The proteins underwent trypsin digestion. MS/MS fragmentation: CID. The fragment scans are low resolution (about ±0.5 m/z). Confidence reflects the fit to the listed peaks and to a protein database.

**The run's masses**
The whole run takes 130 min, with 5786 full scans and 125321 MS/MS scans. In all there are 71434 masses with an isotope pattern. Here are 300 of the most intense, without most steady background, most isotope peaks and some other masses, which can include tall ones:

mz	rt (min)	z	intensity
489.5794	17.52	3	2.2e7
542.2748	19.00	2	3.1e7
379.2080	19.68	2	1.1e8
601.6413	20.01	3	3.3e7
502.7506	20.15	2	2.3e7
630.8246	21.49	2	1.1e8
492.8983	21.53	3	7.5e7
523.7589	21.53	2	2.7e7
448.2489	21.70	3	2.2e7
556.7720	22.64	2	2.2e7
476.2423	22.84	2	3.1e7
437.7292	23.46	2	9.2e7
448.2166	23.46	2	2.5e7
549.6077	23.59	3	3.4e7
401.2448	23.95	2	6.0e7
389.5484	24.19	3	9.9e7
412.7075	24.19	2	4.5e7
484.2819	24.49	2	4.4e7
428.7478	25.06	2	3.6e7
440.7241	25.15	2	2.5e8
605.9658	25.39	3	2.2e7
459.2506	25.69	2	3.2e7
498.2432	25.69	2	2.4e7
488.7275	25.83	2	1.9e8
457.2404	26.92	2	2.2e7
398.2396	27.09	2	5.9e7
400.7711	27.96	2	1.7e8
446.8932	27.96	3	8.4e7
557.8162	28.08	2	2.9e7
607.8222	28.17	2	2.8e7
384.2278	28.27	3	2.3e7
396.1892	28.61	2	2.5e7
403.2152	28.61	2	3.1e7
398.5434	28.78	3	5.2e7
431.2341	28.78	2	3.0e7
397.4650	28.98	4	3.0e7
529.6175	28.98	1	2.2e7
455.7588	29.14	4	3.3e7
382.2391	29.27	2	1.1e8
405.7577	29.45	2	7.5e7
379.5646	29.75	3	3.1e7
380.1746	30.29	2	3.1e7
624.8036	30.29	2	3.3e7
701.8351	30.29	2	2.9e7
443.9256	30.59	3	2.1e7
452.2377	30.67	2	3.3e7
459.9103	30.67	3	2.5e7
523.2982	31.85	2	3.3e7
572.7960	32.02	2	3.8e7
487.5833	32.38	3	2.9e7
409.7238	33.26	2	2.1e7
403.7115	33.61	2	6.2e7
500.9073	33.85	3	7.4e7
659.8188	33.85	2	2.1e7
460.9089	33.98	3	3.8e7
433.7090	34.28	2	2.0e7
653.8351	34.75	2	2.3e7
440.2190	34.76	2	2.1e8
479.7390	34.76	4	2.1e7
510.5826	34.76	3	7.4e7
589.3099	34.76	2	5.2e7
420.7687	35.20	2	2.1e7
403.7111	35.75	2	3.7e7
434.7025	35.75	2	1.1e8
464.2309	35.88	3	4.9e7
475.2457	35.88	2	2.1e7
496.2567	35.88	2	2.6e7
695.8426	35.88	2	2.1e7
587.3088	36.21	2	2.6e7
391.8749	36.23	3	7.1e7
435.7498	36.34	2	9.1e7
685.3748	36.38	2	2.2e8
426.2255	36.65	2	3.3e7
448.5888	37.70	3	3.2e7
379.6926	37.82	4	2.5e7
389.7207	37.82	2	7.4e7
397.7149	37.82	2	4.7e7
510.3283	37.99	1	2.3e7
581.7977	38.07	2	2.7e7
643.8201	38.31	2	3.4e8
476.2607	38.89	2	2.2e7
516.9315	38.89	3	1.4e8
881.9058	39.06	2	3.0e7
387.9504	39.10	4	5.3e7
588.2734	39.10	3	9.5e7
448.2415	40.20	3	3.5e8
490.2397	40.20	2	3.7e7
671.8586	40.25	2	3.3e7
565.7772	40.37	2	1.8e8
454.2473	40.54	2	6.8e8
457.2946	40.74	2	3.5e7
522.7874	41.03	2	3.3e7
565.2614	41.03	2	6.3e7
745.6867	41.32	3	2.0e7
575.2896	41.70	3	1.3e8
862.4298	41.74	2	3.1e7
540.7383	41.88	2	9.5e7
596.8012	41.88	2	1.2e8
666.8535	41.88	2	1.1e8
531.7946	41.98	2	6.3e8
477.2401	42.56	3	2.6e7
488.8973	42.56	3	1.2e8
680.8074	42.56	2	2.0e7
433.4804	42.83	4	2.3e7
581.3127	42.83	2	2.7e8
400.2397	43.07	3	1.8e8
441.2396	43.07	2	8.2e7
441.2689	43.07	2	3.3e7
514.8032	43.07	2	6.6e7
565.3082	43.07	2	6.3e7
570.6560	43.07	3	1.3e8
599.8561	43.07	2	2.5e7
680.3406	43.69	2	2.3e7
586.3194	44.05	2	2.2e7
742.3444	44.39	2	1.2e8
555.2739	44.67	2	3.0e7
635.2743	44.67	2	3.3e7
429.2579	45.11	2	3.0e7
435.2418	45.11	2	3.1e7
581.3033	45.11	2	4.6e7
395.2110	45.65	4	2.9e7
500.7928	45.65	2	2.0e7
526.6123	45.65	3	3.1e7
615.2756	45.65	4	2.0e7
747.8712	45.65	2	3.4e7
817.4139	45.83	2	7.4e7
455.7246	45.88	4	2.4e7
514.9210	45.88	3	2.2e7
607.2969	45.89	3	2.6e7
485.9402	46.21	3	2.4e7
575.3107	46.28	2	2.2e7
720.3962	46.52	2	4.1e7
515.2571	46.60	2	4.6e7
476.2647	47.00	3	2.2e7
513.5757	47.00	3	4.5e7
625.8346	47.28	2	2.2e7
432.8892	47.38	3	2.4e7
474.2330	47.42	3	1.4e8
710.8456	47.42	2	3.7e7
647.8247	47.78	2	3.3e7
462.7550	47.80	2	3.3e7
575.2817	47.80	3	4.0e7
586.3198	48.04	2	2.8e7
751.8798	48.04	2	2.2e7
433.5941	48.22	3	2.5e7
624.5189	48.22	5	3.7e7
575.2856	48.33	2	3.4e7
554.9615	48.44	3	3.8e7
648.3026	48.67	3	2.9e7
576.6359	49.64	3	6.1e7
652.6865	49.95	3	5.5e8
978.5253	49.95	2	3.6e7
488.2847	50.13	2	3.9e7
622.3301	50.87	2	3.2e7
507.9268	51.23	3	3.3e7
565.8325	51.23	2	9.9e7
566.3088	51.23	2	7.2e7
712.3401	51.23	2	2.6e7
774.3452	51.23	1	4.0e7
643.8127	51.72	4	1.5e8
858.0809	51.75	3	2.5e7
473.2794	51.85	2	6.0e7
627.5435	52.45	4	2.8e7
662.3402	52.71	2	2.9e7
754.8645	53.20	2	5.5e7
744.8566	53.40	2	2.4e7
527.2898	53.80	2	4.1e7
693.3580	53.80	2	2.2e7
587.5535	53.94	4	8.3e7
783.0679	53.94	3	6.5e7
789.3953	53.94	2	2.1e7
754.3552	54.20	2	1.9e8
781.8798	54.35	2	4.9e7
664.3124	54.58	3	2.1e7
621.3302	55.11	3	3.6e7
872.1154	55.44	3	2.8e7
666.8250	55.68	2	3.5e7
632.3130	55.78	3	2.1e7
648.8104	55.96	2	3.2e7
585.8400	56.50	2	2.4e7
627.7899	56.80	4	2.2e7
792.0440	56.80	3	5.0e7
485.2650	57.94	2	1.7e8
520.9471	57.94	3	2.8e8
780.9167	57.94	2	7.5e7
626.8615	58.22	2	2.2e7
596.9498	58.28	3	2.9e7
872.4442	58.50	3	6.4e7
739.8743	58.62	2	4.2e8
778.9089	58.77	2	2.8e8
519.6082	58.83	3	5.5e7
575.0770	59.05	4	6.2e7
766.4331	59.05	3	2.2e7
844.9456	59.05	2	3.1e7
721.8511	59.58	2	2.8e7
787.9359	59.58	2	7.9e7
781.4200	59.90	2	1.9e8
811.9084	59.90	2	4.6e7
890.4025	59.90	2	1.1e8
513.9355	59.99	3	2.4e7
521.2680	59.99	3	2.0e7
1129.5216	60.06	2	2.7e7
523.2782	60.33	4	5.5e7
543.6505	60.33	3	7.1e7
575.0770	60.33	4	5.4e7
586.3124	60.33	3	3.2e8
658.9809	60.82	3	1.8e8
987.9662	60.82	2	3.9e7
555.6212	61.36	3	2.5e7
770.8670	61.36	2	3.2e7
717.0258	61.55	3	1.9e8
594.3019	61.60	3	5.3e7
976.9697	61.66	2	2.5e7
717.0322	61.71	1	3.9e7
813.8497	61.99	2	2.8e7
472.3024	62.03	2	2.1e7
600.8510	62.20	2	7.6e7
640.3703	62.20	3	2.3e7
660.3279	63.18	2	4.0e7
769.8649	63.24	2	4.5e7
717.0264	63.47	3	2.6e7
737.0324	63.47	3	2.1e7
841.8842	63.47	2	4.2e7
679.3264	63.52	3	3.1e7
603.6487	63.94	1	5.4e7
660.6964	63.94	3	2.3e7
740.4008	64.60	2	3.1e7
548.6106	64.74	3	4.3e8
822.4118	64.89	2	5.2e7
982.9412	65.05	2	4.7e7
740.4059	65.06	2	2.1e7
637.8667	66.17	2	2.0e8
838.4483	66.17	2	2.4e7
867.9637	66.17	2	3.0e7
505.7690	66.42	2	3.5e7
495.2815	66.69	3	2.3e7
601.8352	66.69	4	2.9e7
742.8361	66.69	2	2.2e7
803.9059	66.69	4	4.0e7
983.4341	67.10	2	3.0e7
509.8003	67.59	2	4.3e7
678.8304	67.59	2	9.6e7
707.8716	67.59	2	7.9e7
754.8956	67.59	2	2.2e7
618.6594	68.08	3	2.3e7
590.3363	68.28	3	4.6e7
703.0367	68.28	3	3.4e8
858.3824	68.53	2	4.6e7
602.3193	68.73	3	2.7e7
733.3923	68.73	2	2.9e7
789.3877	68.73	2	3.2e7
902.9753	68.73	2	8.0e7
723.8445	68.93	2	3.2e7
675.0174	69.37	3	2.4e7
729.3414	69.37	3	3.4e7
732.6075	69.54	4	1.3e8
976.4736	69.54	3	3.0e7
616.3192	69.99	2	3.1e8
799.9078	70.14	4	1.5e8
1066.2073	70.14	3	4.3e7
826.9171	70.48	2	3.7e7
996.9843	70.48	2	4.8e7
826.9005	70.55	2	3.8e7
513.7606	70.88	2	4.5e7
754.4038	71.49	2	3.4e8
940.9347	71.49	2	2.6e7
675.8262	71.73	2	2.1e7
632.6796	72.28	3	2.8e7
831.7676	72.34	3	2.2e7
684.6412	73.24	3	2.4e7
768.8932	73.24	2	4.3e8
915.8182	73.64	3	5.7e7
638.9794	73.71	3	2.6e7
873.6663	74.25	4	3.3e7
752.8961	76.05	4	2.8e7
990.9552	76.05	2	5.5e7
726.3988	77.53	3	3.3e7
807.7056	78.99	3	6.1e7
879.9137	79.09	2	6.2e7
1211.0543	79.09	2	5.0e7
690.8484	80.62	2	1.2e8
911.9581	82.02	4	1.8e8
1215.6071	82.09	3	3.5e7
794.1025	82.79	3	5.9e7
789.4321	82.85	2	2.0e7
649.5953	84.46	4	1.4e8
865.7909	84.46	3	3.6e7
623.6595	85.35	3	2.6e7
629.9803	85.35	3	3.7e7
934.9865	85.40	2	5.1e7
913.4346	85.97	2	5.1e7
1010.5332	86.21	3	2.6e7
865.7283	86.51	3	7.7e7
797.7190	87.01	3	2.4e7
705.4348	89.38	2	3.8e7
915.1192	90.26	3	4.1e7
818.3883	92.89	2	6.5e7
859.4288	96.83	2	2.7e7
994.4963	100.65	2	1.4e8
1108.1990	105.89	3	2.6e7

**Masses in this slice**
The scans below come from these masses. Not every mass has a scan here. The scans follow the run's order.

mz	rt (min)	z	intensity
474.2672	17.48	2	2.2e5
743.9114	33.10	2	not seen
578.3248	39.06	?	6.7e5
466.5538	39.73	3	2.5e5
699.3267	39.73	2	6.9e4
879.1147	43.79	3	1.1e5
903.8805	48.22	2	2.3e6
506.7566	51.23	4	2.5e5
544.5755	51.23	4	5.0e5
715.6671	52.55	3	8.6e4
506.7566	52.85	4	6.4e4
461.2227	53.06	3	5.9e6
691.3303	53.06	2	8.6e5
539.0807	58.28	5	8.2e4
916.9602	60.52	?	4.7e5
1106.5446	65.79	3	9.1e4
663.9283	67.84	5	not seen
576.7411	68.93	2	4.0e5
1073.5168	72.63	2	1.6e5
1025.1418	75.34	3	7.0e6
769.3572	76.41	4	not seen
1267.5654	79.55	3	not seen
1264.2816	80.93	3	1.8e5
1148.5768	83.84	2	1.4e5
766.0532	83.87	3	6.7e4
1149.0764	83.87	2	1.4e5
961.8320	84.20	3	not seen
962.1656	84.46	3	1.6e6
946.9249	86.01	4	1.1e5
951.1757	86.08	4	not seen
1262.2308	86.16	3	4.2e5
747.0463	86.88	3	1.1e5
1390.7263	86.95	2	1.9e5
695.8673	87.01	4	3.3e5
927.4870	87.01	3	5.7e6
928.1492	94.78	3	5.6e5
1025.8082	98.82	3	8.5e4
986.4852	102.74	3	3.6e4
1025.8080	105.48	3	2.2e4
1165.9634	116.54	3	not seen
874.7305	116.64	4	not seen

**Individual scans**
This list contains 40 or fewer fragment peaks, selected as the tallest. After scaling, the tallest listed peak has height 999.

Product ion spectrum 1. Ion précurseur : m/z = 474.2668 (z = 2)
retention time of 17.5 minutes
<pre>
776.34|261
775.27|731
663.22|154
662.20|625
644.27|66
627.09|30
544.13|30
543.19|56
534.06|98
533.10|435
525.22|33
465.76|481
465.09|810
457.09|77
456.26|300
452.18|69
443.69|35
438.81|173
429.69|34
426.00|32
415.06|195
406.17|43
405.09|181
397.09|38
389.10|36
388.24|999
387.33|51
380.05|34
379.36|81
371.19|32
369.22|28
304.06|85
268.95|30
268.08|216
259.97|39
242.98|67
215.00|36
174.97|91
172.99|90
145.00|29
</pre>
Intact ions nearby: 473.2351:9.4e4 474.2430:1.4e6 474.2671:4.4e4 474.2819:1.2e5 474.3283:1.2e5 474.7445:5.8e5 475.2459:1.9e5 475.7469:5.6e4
Putative IDs:
1. ATLRTTER [more likely than not]
2. ATLTRTER [less likely]
Explained peaks (top candidate): 145.00 (a2); 172.99 (b2); 174.97 (y1); 268.08 (b3-H2O); 304.06 (y2); 388.24 (y6²⁺); 405.09 (y3); 406.17 (y3 13C); 438.81 (y7²⁺); 465.09 (p-H2O²⁺); 525.22 (b5-H2O); 543.19 (b5); 662.20 (y5); 663.22 (y5 13C); 775.27 (y6); 776.34 (y6 13C)

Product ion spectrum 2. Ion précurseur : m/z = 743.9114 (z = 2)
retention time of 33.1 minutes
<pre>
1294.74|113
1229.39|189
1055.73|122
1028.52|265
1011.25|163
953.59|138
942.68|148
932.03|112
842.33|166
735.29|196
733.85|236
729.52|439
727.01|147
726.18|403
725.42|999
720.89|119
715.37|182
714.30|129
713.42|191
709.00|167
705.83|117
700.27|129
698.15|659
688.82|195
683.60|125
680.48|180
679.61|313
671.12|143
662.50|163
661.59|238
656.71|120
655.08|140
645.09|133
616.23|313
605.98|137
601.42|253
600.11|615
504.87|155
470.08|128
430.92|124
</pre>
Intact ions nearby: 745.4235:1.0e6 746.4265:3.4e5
Putative IDs:
1. KEEEELIALKER [almost certain]
Explained peaks: 616.23 (y5); 645.09 (b5); 679.61 (y11²⁺); 729.52 (y6); 842.33 (y7); 1229.39 (y10)

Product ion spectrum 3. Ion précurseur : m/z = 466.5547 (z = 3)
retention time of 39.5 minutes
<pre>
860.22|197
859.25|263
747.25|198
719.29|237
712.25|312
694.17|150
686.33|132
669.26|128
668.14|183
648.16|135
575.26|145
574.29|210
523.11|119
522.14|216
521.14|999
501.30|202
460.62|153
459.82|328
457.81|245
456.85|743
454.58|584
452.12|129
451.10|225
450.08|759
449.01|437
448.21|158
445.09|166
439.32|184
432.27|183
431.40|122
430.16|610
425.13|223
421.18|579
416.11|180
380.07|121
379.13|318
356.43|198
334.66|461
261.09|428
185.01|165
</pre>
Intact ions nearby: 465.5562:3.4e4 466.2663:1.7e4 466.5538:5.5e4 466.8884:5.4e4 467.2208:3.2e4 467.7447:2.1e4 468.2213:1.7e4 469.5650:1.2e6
Putative IDs:
1. EDLRDTFAAM(+15.99)GR [highly likely]
Explained peaks: 261.09 (y5²⁺); 334.66 (y6²⁺); 379.13 (y3); 430.16 (b7-H2O²⁺); 439.32 (b7²⁺); 450.08 (y4); 451.10 (y4 13C); 501.30 (b9-H2O²⁺); 521.14 (y5); 522.14 (y5 13C); 668.14 (y6); 859.25 (b7-H2O)

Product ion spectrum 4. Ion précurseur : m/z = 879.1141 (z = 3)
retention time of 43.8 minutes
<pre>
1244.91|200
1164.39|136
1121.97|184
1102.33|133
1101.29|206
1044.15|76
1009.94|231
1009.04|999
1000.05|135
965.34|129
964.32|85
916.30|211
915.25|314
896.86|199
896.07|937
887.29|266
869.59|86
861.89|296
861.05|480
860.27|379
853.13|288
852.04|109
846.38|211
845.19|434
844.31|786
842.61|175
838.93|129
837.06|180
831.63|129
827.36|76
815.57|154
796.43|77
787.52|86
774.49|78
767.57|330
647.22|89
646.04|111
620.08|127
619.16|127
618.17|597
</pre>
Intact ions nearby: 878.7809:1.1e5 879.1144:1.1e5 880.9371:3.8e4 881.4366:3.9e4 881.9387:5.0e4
Putative IDs:
1. VLRPQVTAVAQQNQGEAPEPQDMK via the M+1 peak [highly likely]
Explained peaks: 618.17 (y5); 619.16 (y5 13C); 767.57 (b14²⁺); 796.43 (b15²⁺); 844.31 (y7); 845.19 (y7 13C); 860.27 (b16²⁺); 896.07 (b17²⁺); 915.25 (y8); 916.30 (y8 13C); 964.32 (b9); 1000.05 (b19-H2O²⁺); 1009.04 (b19²⁺); 1044.15 (y9); 1101.29 (y10); 1102.33 (y10 13C); 1121.97 (b21²⁺); 1244.91 (b23²⁺)

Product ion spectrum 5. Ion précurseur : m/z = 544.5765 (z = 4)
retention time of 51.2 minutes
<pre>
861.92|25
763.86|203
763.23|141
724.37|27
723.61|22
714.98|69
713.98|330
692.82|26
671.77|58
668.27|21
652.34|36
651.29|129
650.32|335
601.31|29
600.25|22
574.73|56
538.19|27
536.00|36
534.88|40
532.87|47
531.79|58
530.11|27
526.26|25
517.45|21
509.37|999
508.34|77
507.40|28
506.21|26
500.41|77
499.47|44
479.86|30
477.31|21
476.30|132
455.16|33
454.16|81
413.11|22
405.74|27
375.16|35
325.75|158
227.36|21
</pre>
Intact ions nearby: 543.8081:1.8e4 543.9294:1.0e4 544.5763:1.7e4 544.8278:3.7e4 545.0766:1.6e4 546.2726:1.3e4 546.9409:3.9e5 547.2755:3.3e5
Putative IDs:
1. VPEPPKKPVPEEVVPVPIPK [highly likely]
Explained peaks: 325.75 (y6²⁺); 454.16 (y4); 455.16 (y4 13C); 476.30 (b13³⁺); 509.37 (b14³⁺); 650.32 (y6); 651.29 (y6 13C); 713.98 (b13²⁺); 763.86 (b14²⁺)

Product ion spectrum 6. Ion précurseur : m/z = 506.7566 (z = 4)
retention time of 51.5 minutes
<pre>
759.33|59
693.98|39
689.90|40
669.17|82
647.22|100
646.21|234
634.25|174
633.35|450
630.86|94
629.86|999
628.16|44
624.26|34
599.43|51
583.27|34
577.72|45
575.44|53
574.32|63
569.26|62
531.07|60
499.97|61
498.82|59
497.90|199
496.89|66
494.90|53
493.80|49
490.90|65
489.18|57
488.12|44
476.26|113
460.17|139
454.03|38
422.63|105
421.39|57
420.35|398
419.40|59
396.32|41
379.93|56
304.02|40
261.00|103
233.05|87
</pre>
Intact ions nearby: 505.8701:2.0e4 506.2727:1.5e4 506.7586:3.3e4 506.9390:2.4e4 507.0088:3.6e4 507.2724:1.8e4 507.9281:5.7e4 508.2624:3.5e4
Putative IDs:
1. KHADSVAELGEQIDNLQ(+0.98)R [about even]
2. KHADSVAELGEQIDN(+0.98)LQR [less likely]
Explained peaks (top candidate): 304.02 (y2); 422.63 (b12³⁺); 460.17 (b13³⁺); 476.26 (b9²⁺); 531.07 (y4); 569.26 (b11²⁺); 633.35 (b12²⁺); 646.21 (y5); 647.22 (y5 13C); 689.90 (b13²⁺); 693.98 (y12²⁺); 759.33 (y6)

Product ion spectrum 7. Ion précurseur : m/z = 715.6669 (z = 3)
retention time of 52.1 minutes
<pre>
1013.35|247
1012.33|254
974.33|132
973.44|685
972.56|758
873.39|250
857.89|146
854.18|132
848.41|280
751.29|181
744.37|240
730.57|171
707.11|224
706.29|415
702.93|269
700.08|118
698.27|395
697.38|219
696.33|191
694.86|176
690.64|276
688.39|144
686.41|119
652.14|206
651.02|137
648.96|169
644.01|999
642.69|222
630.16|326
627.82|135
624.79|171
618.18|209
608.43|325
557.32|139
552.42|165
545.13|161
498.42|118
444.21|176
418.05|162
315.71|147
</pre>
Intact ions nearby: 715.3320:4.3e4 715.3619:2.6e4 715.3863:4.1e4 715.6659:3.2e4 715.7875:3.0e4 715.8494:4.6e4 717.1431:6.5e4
Putative IDs:
1. QNGEKVMADDEFTQDLFR via the M+2 peak [less likely]
Explained peaks: 545.13 (b10²⁺); 557.32 (b5); 744.37 (y12²⁺); 857.89 (y14²⁺)

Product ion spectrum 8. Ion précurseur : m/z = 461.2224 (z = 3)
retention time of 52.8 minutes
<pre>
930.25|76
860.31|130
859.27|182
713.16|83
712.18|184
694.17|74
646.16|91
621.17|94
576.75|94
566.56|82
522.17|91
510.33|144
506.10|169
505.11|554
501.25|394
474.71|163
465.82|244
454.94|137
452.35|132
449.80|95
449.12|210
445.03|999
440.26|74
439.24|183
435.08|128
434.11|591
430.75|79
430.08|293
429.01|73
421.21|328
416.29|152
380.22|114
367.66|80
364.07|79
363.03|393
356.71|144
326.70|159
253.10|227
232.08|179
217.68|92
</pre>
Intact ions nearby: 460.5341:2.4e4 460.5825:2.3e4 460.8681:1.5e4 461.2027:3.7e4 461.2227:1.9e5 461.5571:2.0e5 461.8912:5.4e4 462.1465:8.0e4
Compared with scan 3, the neutral mass is about 16.00 Da lighter. Recurring here: scan 3's b7²⁺. Shifted by that mass, divided by the ion's charge: scan 3's y3 to 363.03, y4 to 434.11, y5 to 505.11, y5²⁺ to 253.10, y6²⁺ to 326.70.
Putative IDs:
1. EDLRDTFAAMGR [almost certain]
Explained peaks: 217.68 (y4²⁺); 232.08 (y2); 253.10 (y5²⁺); 326.70 (y6²⁺); 356.71 (b6-H2O²⁺); 363.03 (y3); 364.07 (y3 13C); 430.08 (b7-H2O²⁺); 434.11 (y4); 435.08 (y4 13C); 439.24 (b7²⁺); 465.82 (b8-H2O²⁺); 474.71 (b8²⁺); 501.25 (b9-H2O²⁺); 505.11 (y5); 506.10 (y5 13C); 510.33 (b9²⁺); 712.18 (b6-H2O); 713.16 (b6-H2O 13C); 859.27 (b7-H2O); 860.31 (b7-H2O 13C); 930.25 (b8-H2O)

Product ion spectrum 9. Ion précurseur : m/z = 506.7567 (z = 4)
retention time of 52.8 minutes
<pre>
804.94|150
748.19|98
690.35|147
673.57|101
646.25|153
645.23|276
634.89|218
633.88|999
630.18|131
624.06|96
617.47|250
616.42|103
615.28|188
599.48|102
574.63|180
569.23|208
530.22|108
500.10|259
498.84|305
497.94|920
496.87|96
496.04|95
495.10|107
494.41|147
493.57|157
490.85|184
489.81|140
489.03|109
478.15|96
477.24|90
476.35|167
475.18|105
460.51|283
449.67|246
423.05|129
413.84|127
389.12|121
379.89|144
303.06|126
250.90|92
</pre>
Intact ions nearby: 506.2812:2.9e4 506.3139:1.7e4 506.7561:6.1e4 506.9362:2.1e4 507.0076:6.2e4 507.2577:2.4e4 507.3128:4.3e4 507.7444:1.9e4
Putative IDs:
1. KHADSVAELGEQ(+0.98)IDNLQR [highly likely]
Explained peaks: 303.06 (y2); 379.89 (y6²⁺ or b11³⁺); 476.35 (b9²⁺); 530.22 (y4); 569.23 (b11²⁺); 633.88 (b12²⁺); 645.23 (y5); 646.25 (y5 13C); 690.35 (b13²⁺); 748.19 (b14²⁺); 804.94 (b15²⁺)

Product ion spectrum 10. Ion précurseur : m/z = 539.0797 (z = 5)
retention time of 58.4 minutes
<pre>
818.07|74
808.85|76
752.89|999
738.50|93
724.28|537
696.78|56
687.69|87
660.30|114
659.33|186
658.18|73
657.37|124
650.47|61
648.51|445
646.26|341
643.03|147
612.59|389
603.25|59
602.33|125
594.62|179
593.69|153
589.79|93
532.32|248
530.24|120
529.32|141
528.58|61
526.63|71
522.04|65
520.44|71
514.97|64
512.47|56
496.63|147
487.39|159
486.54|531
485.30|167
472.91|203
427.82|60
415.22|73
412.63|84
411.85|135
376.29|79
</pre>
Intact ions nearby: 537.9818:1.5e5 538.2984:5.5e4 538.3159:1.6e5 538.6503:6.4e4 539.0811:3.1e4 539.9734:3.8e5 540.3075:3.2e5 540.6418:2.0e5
Putative IDs:
1. NLAHQHQSMFPTLEIDVEGQLKR [highly likely]
Explained peaks: 472.91 (y8²⁺); 529.32 (y9²⁺); 646.26 (b11²⁺); 650.47 (y11²⁺); 696.78 (b12²⁺); 752.89 (y19³⁺); 818.07 (b14²⁺)

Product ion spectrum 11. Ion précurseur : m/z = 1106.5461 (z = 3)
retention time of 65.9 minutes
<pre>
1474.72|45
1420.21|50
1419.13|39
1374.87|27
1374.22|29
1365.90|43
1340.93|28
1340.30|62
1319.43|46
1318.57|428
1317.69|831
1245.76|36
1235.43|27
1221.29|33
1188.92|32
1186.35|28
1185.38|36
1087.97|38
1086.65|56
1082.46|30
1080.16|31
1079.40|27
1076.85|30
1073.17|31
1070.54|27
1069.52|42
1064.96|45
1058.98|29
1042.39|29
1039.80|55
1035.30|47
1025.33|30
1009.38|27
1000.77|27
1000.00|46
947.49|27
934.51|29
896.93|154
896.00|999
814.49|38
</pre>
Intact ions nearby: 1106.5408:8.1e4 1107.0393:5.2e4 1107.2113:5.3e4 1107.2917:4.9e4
Putative IDs:
1. VDHQTGPIVWGEPGTN(+0.98)GQHAFYQLIHQGTK via the M+1 peak [more likely than not]
Explained peaks: 947.49 (b9); 1317.69 (b24²⁺); 1340.30 (y24²⁺); 1374.22 (b25²⁺)

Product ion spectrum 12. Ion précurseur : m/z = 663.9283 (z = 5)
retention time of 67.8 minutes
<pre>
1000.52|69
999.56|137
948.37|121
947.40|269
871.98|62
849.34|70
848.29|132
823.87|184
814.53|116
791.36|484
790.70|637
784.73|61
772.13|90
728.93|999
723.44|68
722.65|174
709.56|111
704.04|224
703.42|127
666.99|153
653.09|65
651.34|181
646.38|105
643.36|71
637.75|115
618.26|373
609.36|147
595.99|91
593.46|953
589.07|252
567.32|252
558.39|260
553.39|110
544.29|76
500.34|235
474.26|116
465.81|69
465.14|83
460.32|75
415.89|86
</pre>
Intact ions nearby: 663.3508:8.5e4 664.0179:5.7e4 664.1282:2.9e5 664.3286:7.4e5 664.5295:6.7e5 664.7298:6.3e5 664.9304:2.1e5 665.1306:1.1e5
Putative IDs:
1. VDHQTGPIVWGEPGTNGQHAFYQLIHQGTK [highly likely]
Explained peaks: 474.26 (b9²⁺); 544.29 (y9²⁺); 567.32 (b10²⁺); 595.99 (b11²⁺); 618.26 (y10²⁺); 790.70 (y21³⁺); 814.53 (y14²⁺); 848.29 (b8); 849.34 (b8 13C); 947.40 (b9); 948.37 (b9 13C)

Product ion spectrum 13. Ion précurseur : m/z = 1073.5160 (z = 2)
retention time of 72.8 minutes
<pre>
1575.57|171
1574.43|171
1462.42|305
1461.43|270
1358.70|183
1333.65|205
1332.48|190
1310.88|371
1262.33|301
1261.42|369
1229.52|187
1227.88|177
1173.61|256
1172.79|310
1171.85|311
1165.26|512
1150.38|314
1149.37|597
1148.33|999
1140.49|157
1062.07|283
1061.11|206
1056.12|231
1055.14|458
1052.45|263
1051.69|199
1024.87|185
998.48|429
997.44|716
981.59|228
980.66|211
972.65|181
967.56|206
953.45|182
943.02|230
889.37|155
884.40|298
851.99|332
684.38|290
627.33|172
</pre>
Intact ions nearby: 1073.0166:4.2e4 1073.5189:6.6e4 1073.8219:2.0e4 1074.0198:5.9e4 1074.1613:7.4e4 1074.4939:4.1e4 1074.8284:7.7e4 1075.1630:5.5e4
Putative IDs:
1. VTEQLIEAISN(+0.98)GDFESYTK via the M+1 peak [highly likely]
Explained peaks: 627.33 (y5); 684.38 (b6); 884.40 (b8); 889.37 (y7); 997.44 (b9); 998.48 (b9 13C); 1148.33 (y10); 1149.37 (y10 13C); 1261.42 (y11); 1262.33 (y11 13C); 1332.48 (y12); 1461.43 (y13); 1462.42 (y13 13C)

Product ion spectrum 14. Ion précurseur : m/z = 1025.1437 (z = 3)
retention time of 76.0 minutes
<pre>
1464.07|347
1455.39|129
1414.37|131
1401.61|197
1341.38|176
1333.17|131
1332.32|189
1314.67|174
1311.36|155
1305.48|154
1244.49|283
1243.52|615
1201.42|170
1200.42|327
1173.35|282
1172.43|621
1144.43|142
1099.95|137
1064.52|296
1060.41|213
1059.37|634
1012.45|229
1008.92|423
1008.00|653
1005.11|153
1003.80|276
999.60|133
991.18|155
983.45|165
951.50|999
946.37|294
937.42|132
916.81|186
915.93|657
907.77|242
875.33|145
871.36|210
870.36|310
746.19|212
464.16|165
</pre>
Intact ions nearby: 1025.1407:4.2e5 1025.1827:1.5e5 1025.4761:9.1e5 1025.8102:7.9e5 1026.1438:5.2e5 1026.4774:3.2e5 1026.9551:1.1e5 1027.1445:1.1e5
Putative IDs:
1. MKEEEVEALLAGQEDSNGC(+57.02)INYEAFVK [almost certain]
Explained peaks: 464.16 (y4); 746.19 (b6); 870.36 (y7); 871.36 (y7 13C); 875.33 (b7); 915.93 (y16²⁺); 937.42 (b17²⁺); 946.37 (b8); 951.50 (y17²⁺); 983.45 (y8); 1008.00 (y18²⁺); 1059.37 (b9); 1060.41 (b9 13C); 1064.52 (y19²⁺); 1099.95 (y20²⁺); 1144.43 (a10); 1172.43 (b10); 1173.35 (b10 13C); 1200.42 (y10); 1201.42 (y10 13C); 1243.52 (b11); 1244.49 (b11 13C); 1305.48 (b23²⁺); 1314.67 (y11); 1341.38 (b24²⁺); 1401.61 (y12); 1414.37 (b25²⁺); 1464.07 (b26²⁺)

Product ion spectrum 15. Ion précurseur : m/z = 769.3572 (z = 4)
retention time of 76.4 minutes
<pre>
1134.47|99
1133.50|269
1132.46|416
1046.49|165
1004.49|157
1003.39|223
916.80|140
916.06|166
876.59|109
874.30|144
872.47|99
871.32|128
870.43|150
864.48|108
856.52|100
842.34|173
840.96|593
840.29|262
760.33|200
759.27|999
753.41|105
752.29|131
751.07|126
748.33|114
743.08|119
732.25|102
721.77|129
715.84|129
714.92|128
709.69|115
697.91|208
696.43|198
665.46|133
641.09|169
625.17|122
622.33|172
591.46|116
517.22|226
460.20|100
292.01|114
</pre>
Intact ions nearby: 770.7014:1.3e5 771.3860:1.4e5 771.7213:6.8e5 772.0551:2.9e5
Putative IDs:
1. MKEEEVEALLAGQEDSN(+0.98)GC(+57.02)INYEAFVK [less likely]
2. MKEEEVEALLAGQEDSNGC(+57.02)INYEAFVK via the M+1 peak [less likely]
Explained peaks (top candidate): 622.33 (b11²⁺); 714.92 (b13²⁺); 759.27 (y13²⁺); 870.43 (y7); 916.80 (y16²⁺); 1046.49 (b19²⁺)

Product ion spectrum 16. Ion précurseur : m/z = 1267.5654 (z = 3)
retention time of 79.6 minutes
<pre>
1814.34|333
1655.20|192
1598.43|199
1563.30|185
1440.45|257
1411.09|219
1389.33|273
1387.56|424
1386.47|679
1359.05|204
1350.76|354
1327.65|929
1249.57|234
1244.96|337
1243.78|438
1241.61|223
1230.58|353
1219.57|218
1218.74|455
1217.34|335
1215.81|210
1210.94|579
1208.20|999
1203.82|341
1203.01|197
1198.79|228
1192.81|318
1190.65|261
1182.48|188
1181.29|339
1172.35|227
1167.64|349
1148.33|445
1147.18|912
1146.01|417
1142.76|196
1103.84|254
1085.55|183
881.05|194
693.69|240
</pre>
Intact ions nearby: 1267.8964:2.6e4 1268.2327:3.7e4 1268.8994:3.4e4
Putative IDs:
1. DASSYLM(+15.99)MEHVSGALSDLSFGEAPAAPQPSMSSEER [less likely]
2. DASSYLMM(+15.99)EHVSGALSDLSFGEAPAAPQPSMSSEER [less likely]
Explained peaks (top candidate): 693.69 (y13²⁺); 1147.18 (y10); 1148.33 (y10 13C); 1172.35 (b22²⁺); 1181.29 (b10); 1182.48 (b10 13C); 1198.79 (b23-H2O²⁺); 1208.20 (b23²⁺); 1217.34 (y24²⁺); 1327.65 (b26²⁺); 1386.47 (y13); 1387.56 (y13 13C); 1440.45 (b28²⁺ or y14-NH3)

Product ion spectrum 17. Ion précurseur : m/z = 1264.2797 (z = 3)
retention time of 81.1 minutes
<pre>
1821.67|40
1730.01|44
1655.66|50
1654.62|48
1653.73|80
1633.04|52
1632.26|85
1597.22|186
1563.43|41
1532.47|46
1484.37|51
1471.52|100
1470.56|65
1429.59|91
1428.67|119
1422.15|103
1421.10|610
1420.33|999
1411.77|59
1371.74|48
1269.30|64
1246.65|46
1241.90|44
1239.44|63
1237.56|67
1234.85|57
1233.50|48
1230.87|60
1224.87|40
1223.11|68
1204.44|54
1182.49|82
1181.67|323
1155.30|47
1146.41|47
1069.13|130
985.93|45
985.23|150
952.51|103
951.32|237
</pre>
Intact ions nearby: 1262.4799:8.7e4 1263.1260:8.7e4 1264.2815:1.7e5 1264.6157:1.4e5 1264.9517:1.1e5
Putative IDs:
1. GVSSPVAGPAQPPPWPQPAPWSQPAFYDSSEQIASR via the M+1 peak [highly likely]
Explained peaks: 951.32 (b11); 952.51 (b11 13C); 985.23 (y17²⁺); 1069.13 (y19²⁺); 1155.30 (y10); 1181.67 (y21²⁺); 1371.74 (y24²⁺); 1420.33 (y25²⁺); 1428.67 (b15); 1429.59 (b15 13C); 1470.56 (y13); 1484.37 (y26²⁺); 1597.22 (y29²⁺); 1632.26 (y30²⁺); 1653.73 (b17); 1654.62 (b17 13C); 1821.67 (b19)

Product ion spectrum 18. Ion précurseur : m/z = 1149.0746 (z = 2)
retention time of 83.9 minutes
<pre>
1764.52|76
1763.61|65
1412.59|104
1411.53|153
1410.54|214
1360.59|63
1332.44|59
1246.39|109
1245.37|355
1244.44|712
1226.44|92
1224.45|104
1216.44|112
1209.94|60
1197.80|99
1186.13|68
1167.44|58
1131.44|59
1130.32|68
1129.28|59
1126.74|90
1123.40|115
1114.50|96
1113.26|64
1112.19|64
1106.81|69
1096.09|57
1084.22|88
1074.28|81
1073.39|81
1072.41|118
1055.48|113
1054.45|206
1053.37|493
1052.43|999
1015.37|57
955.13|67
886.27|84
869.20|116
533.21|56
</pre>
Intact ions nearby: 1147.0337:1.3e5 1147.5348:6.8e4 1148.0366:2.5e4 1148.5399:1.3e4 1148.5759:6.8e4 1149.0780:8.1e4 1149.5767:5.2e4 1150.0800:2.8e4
Putative IDs:
1. ALNLTC(+57.02)NVWGDPPPEVSWLK via the M+1 peak [highly likely]
Explained peaks: 533.21 (y4); 869.20 (b8-NH3); 886.27 (b8); 1052.43 (y9); 1053.37 (y9 13C); 1072.41 (b9); 1073.39 (b9 13C); 1129.28 (b10); 1167.44 (y10); 1216.44 (a11); 1224.45 (y11); 1226.44 (b11-H2O); 1244.44 (b11); 1245.37 (b11 13C); 1410.54 (y12); 1411.53 (y12 13C); 1763.61 (b16); 1764.52 (b16 13C)

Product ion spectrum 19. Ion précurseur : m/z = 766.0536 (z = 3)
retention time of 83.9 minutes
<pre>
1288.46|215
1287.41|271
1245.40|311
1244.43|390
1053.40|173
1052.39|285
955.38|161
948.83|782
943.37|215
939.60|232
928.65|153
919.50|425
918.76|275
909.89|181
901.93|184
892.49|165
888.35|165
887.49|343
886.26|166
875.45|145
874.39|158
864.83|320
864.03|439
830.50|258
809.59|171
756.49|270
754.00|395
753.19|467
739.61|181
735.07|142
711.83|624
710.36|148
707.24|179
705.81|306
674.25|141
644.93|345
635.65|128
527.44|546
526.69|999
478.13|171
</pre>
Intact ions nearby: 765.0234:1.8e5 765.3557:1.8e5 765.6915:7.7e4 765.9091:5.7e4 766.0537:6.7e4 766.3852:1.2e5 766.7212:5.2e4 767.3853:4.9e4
Putative IDs:
1. ALNLTC(+57.02)NVWGDPPPEVSWLK [highly likely]
Explained peaks: 705.81 (y12²⁺); 886.26 (b8); 892.49 (y15²⁺); 943.37 (y16²⁺); 955.38 (y8); 1052.39 (y9); 1053.40 (y9 13C); 1244.43 (b11); 1245.40 (b11 13C)

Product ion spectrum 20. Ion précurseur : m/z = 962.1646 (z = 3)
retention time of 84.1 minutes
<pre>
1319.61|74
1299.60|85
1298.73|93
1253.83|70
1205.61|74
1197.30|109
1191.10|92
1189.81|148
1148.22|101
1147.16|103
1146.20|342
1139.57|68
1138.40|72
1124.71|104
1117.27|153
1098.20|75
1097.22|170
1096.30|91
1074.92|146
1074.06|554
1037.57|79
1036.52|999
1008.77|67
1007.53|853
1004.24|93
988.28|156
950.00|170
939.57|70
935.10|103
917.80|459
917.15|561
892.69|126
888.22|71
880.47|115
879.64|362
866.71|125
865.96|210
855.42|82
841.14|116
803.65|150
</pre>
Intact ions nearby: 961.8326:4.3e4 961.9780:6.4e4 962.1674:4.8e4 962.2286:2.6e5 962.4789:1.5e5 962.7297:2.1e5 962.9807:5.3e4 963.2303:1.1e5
Putative IDs:
1. DYVIVTWKPPNTTTESPVIGYFIDK via the M+1 peak [about even]
Explained peaks: 855.42 (y7); 917.15 (b16²⁺); 1004.24 (y18²⁺); 1097.22 (y19²⁺); 1197.30 (y21²⁺); 1253.83 (y22²⁺)

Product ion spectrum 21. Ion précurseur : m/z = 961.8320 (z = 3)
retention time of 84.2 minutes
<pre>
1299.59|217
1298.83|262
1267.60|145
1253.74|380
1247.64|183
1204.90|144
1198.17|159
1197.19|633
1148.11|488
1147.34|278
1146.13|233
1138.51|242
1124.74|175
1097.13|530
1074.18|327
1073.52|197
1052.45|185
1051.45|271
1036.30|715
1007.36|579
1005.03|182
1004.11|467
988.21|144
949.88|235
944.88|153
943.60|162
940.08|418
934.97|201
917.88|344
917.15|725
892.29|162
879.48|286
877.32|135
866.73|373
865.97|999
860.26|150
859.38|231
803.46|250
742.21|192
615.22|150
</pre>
Putative IDs:
1. DYVIVTWKPPNTTTESPVIGYFIDK [highly likely]
Explained peaks: 742.21 (y6); 859.38 (b7-H2O); 860.26 (b7-H2O 13C); 877.32 (b7); 917.15 (b16²⁺); 940.08 (y17²⁺); 1004.11 (y18²⁺); 1051.45 (y9); 1052.45 (y9 13C); 1097.13 (y19²⁺); 1138.51 (y10); 1197.19 (y21²⁺); 1253.74 (y22²⁺); 1267.60 (y11)

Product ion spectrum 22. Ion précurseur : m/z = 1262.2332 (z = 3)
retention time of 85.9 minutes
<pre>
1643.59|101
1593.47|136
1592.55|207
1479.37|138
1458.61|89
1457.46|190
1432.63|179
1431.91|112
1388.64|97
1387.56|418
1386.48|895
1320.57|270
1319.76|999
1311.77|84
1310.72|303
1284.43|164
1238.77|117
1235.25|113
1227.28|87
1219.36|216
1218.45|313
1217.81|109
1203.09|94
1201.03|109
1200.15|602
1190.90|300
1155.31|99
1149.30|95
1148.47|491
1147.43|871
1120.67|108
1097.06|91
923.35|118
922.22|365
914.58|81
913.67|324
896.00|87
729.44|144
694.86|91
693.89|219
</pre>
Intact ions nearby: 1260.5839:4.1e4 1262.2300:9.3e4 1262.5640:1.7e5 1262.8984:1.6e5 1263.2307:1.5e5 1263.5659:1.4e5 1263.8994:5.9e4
Putative IDs:
1. DASSYLMMEHVSGALSDLSFGEAPAAPQPSMSSEER [highly likely]
Explained peaks: 693.89 (y13²⁺); 729.44 (y14²⁺); 896.00 (y17²⁺); 922.22 (y8); 923.35 (y8 13C); 1097.06 (y21²⁺); 1147.43 (y10); 1148.47 (y10 13C); 1190.90 (b23-H2O²⁺); 1200.15 (b23²⁺ or y34³⁺); 1217.81 (y24²⁺ or y35-H2O³⁺); 1218.45 (y11); 1219.36 (y11 13C); 1284.43 (b25²⁺); 1310.72 (y26²⁺); 1319.76 (b26²⁺); 1386.48 (y13); 1387.56 (y13 13C); 1432.63 (b28²⁺); 1457.46 (y14); 1458.61 (y14 13C); 1479.37 (b14); 1592.55 (b15); 1593.47 (b15 13C); 1643.59 (y16)

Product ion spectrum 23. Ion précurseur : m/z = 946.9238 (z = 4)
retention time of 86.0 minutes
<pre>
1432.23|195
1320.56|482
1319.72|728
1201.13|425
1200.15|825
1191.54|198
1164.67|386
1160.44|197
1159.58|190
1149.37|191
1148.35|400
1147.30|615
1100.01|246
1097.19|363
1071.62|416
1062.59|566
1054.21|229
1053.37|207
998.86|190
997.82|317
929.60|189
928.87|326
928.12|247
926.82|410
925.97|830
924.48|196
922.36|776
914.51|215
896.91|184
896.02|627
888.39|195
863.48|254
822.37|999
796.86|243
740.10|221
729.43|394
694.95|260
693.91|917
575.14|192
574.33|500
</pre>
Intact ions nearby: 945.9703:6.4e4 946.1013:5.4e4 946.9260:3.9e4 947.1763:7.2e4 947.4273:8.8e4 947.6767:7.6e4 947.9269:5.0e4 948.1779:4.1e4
The same neutral mass as scan 22, at another charge and at about the same time. Recurring here: that scan's b26²⁺, b28²⁺, y8, y10, y13²⁺, y14²⁺, y17²⁺ and y21²⁺.
Putative IDs:
1. DASSYLMMEHVSGALSDLSFGEAPAAPQPSMSSEER [highly likely]
Explained peaks: 693.91 (y13²⁺); 729.43 (y14²⁺); 796.86 (b15²⁺); 822.37 (y16²⁺); 896.02 (y17²⁺); 922.36 (y8); 997.82 (b19²⁺); 1053.37 (y20²⁺); 1062.59 (b20-H2O²⁺); 1071.62 (b20²⁺); 1097.19 (y21²⁺); 1100.01 (b21²⁺); 1147.30 (y10); 1148.35 (y10 13C); 1164.67 (b22²⁺); 1200.15 (b23²⁺); 1319.72 (b26²⁺); 1432.23 (b28²⁺)

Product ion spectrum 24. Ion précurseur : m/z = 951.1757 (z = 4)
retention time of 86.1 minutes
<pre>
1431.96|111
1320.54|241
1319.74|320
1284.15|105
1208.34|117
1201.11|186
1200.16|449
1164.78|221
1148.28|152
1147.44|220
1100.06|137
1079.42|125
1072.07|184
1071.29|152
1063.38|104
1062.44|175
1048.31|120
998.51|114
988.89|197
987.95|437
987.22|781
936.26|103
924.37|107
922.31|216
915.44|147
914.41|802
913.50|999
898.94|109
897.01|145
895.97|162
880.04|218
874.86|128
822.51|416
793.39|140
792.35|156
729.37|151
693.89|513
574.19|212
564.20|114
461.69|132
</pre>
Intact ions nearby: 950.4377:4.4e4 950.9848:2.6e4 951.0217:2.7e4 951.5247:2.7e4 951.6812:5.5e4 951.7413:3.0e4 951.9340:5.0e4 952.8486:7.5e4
Putative IDs:
1. DASSYLM(+15.99)MEHVSGALSDLSFGEAPAAPQPSMSSEER via the M+1 peak [less likely]
2. DASSYLMM(+15.99)EHVSGALSDLSFGEAPAAPQPSMSSEER via the M+1 peak [less likely]
Explained peaks (top candidate): 461.69 (y8²⁺); 574.19 (y10²⁺); 693.89 (y13²⁺); 729.37 (y14²⁺); 822.51 (y16²⁺); 895.97 (y17²⁺); 922.31 (y8); 1079.42 (b20²⁺); 1147.44 (y10); 1148.28 (y10 13C)

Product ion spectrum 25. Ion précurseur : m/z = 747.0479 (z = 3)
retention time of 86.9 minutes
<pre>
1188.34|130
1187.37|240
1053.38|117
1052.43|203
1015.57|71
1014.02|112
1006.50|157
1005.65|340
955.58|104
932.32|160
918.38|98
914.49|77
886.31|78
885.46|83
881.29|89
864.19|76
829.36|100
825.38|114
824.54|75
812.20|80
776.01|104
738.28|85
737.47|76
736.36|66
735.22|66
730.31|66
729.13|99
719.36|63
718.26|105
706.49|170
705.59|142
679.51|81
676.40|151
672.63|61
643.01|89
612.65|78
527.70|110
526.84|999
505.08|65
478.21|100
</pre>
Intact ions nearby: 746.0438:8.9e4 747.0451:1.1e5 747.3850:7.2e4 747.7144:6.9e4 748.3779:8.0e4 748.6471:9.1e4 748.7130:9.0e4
Against scan 19, this peptide measures about 57.02 Da lighter. The peaks in common include that scan's y8, y9 and y12²⁺. Shifted by that mass, divided by the ion's charge: scan 19's b8 to 829.36, b11 to 1187.37, y15²⁺ to 864.19, y16²⁺ to 914.49.
Putative IDs:
1. ALNLTCNVWGDPPPEVSWLK [highly likely]
Explained peaks: 478.21 (y8²⁺); 526.84 (y9²⁺); 612.65 (y11²⁺); 643.01 (b12²⁺); 705.59 (y12²⁺); 829.36 (b8); 864.19 (y15²⁺); 914.49 (y16²⁺); 955.58 (y8); 1015.57 (b9); 1052.43 (y9); 1053.38 (y9 13C); 1187.37 (b11); 1188.34 (b11 13C)

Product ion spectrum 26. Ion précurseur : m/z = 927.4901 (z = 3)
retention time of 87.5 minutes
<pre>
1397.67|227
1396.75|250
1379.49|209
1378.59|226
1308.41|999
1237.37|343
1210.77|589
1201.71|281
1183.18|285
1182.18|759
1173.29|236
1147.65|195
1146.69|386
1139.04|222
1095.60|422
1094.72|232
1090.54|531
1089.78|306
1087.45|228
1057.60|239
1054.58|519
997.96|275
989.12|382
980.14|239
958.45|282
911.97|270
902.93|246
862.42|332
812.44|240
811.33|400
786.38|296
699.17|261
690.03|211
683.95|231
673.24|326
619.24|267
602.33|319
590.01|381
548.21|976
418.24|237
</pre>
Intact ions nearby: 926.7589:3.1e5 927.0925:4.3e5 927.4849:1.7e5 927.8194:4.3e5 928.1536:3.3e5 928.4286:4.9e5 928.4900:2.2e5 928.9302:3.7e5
Putative IDs:
1. NDANPETHAFVTSPEIVTALAIAGTLK [highly likely]
Explained peaks: 418.24 (y4); 602.33 (y6); 673.24 (y7); 683.95 (b13-H2O²⁺); 690.03 (y14-H2O²⁺); 699.17 (y14²⁺); 786.38 (y8); 862.42 (b16²⁺); 902.93 (b17-H2O²⁺); 911.97 (b17²⁺); 958.45 (y10); 997.96 (b19²⁺); 1054.58 (b20²⁺); 1057.60 (y11); 1089.78 (b21²⁺); 1146.69 (b22²⁺); 1182.18 (b23²⁺); 1201.71 (b24-H2O²⁺); 1210.77 (b24²⁺); 1396.75 (y14); 1397.67 (y14 13C)

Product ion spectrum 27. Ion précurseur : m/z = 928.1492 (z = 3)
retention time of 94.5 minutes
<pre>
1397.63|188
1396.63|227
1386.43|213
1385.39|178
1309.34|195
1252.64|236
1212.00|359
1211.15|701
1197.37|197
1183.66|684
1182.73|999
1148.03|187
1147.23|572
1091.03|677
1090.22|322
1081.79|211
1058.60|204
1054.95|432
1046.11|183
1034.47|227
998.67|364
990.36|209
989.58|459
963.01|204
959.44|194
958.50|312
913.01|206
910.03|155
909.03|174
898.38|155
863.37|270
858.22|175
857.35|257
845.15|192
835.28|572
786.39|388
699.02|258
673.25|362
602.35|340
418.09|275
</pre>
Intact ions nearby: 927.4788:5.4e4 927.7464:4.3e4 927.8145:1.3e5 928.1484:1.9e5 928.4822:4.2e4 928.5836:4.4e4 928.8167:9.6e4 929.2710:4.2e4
Putative IDs:
1. N(+0.98)DANPETHAFVTSPEIVTALAIAGTLK via the M+1 peak [about even]
2. NDAN(+0.98)PETHAFVTSPEIVTALAIAGTLK via the M+1 peak [about even]
Explained peaks (top candidate): 418.09 (y4); 602.35 (y6); 673.25 (y7); 699.02 (y14²⁺); 786.39 (y8); 857.35 (y9); 858.22 (y9 13C); 958.50 (y10); 959.44 (y10 13C); 963.01 (b18²⁺); 998.67 (b19²⁺); 1046.11 (b20-H2O²⁺); 1054.95 (b20²⁺); 1090.22 (b21²⁺); 1147.23 (b22²⁺); 1182.73 (b23²⁺); 1197.37 (b11); 1211.15 (b24²⁺); 1252.64 (b25-H2O²⁺); 1385.39 (b13); 1396.63 (y14); 1397.63 (y14 13C)

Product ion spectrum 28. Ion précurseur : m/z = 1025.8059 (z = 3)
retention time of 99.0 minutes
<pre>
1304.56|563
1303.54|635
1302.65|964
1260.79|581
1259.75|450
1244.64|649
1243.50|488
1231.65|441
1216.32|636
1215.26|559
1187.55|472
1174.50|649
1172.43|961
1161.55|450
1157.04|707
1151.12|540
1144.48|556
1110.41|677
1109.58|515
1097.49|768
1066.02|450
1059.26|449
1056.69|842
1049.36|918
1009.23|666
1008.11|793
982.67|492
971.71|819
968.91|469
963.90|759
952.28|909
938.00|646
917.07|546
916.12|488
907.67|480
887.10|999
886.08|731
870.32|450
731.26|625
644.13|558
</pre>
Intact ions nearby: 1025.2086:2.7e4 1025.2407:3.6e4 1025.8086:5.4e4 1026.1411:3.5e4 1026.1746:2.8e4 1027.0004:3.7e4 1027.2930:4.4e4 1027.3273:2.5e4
Putative IDs: no confident match

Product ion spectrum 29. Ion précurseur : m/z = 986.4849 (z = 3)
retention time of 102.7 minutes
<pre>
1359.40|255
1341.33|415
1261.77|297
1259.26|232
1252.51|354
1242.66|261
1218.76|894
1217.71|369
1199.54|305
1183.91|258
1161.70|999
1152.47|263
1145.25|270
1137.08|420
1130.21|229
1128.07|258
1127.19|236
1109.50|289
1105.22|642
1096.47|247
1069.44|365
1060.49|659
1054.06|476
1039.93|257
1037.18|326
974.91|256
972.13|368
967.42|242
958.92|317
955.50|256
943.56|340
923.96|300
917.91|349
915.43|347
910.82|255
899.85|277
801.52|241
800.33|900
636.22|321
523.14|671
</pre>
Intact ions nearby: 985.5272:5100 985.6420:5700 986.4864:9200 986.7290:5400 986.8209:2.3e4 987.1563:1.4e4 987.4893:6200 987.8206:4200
Putative IDs:
1. IQENIQVFDFQLSEEDMAAILSFNR [about even]
Explained peaks: 523.14 (y4); 636.22 (y5); 910.82 (b15²⁺); 972.13 (b8); 1060.49 (b18-H2O²⁺); 1069.44 (b18²⁺); 1105.22 (b19²⁺); 1137.08 (y10); 1152.47 (b20-H2O²⁺); 1161.70 (b20²⁺); 1217.71 (b21²⁺); 1252.51 (b22-H2O²⁺); 1261.77 (b22²⁺)

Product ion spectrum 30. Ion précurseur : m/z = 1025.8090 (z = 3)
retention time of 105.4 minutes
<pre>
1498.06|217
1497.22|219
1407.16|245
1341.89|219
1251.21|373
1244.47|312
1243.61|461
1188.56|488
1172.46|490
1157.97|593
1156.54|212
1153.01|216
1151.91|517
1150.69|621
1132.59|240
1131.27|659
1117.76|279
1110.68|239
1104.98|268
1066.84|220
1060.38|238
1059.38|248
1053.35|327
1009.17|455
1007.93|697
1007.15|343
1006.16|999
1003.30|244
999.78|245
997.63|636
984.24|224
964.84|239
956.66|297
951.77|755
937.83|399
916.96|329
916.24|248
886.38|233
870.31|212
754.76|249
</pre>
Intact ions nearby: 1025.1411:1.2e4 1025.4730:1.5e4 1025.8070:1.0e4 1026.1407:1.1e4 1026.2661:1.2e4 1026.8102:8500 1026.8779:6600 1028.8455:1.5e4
Putative IDs: no confident match

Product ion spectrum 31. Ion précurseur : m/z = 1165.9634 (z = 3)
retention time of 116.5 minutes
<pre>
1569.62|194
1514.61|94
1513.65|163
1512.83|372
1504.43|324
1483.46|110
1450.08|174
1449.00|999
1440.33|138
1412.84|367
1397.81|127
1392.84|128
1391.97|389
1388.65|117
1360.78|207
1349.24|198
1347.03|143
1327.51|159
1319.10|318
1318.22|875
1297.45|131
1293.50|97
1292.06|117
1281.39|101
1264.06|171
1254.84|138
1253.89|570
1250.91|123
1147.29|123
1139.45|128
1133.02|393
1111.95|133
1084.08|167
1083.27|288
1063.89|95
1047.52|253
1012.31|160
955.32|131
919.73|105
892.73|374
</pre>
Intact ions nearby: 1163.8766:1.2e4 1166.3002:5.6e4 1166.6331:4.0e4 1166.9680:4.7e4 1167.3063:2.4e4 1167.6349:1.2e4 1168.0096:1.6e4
Putative IDs:
1. VAGMLQNFEGNAVAAIAGGLVDAEALVALKDLLNK [highly likely]
Explained peaks: 1012.31 (y20²⁺); 1047.52 (b10); 1083.27 (y22²⁺); 1133.02 (y23²⁺ or y34³⁺); 1253.89 (y26²⁺); 1292.06 (b27²⁺); 1318.22 (y27²⁺); 1327.51 (b28²⁺); 1391.97 (y28²⁺); 1397.81 (y13); 1449.00 (y29²⁺); 1512.83 (y14); 1513.65 (y14 13C); 1569.62 (y31²⁺ or b16-NH3)

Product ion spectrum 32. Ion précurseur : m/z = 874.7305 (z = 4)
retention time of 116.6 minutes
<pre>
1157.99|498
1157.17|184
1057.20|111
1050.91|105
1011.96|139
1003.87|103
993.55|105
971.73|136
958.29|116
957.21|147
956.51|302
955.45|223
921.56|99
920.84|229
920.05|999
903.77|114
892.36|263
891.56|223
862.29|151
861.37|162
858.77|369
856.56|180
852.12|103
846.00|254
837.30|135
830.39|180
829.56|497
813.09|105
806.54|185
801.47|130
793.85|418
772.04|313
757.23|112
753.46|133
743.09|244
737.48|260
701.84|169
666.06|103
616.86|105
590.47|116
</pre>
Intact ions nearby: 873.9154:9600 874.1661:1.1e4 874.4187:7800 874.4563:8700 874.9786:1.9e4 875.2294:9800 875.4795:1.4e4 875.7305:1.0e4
Putative IDs:
1. VAGMLQNFEGNAVAAIAGGLVDAEALVALKDLLNK [about even]
Explained peaks: 806.54 (y15²⁺); 829.56 (b17²⁺); 861.37 (b8); 891.56 (y17²⁺); 920.05 (y18²⁺); 955.45 (y19²⁺); 1011.96 (y20²⁺)

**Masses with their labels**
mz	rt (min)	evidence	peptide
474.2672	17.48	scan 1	ATLRTTER (uncertain)
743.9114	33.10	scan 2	KEEEELIALKER
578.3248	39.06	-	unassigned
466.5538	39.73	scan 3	EDLRDTFAAM(+15.99)GR
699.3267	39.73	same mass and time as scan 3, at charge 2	EDLRDTFAAM(+15.99)GR
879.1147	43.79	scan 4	VLRPQVTAVAQQNQGEAPEPQDMK via the M+1 peak
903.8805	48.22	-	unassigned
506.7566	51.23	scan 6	KHADSVAELGEQIDNLQ(+0.98)R (site uncertain)
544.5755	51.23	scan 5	VPEPPKKPVPEEVVPVPIPK
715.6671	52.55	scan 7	QNGEKVMADDEFTQDLFR via the M+2 peak (only a guess)
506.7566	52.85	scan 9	KHADSVAELGEQ(+0.98)IDNLQR
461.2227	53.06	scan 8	EDLRDTFAAMGR
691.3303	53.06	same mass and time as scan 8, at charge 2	EDLRDTFAAMGR
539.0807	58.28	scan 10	NLAHQHQSMFPTLEIDVEGQLKR
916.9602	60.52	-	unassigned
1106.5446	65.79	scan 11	VDHQTGPIVWGEPGTN(+0.98)GQHAFYQLIHQGTK via the M+1 peak (uncertain)
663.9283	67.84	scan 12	VDHQTGPIVWGEPGTNGQHAFYQLIHQGTK
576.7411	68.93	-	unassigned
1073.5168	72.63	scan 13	VTEQLIEAISN(+0.98)GDFESYTK via the M+1 peak
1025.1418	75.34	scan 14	MKEEEVEALLAGQEDSNGC(+57.02)INYEAFVK
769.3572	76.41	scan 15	MKEEEVEALLAGQEDSN(+0.98)GC(+57.02)INYEAFVK (only a guess)
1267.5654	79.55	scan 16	DASSYLM(+15.99)MEHVSGALSDLSFGEAPAAPQPSMSSEER (only a guess)
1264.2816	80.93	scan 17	GVSSPVAGPAQPPPWPQPAPWSQPAFYDSSEQIASR via the M+1 peak
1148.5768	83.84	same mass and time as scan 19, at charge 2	ALNLTC(+57.02)NVWGDPPPEVSWLK
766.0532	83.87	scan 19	ALNLTC(+57.02)NVWGDPPPEVSWLK
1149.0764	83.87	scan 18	ALNLTC(+57.02)NVWGDPPPEVSWLK via the M+1 peak
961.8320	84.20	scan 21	DYVIVTWKPPNTTTESPVIGYFIDK
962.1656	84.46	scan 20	DYVIVTWKPPNTTTESPVIGYFIDK via the M+1 peak (only a guess)
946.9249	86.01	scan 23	DASSYLMMEHVSGALSDLSFGEAPAAPQPSMSSEER
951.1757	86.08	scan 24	DASSYLM(+15.99)MEHVSGALSDLSFGEAPAAPQPSMSSEER via the M+1 peak (only a guess)
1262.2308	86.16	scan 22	DASSYLMMEHVSGALSDLSFGEAPAAPQPSMSSEER
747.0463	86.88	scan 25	ALNLTCNVWGDPPPEVSWLK
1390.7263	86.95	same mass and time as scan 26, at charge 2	NDANPETHAFVTSPEIVTALAIAGTLK
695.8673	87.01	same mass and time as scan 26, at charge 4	NDANPETHAFVTSPEIVTALAIAGTLK
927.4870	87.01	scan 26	NDANPETHAFVTSPEIVTALAIAGTLK
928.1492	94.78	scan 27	N(+0.98)DANPETHAFVTSPEIVTALAIAGTLK via the M+1 peak (uncertain)
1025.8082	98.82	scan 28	unassigned
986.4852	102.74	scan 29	IQENIQVFDFQLSEEDMAAILSFNR (uncertain)
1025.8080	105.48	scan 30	unassigned
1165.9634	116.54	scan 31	VAGMLQNFEGNAVAAIAGGLVDAEALVALKDLLNK
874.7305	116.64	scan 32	VAGMLQNFEGNAVAAIAGGLVDAEALVALKDLLNK (uncertain)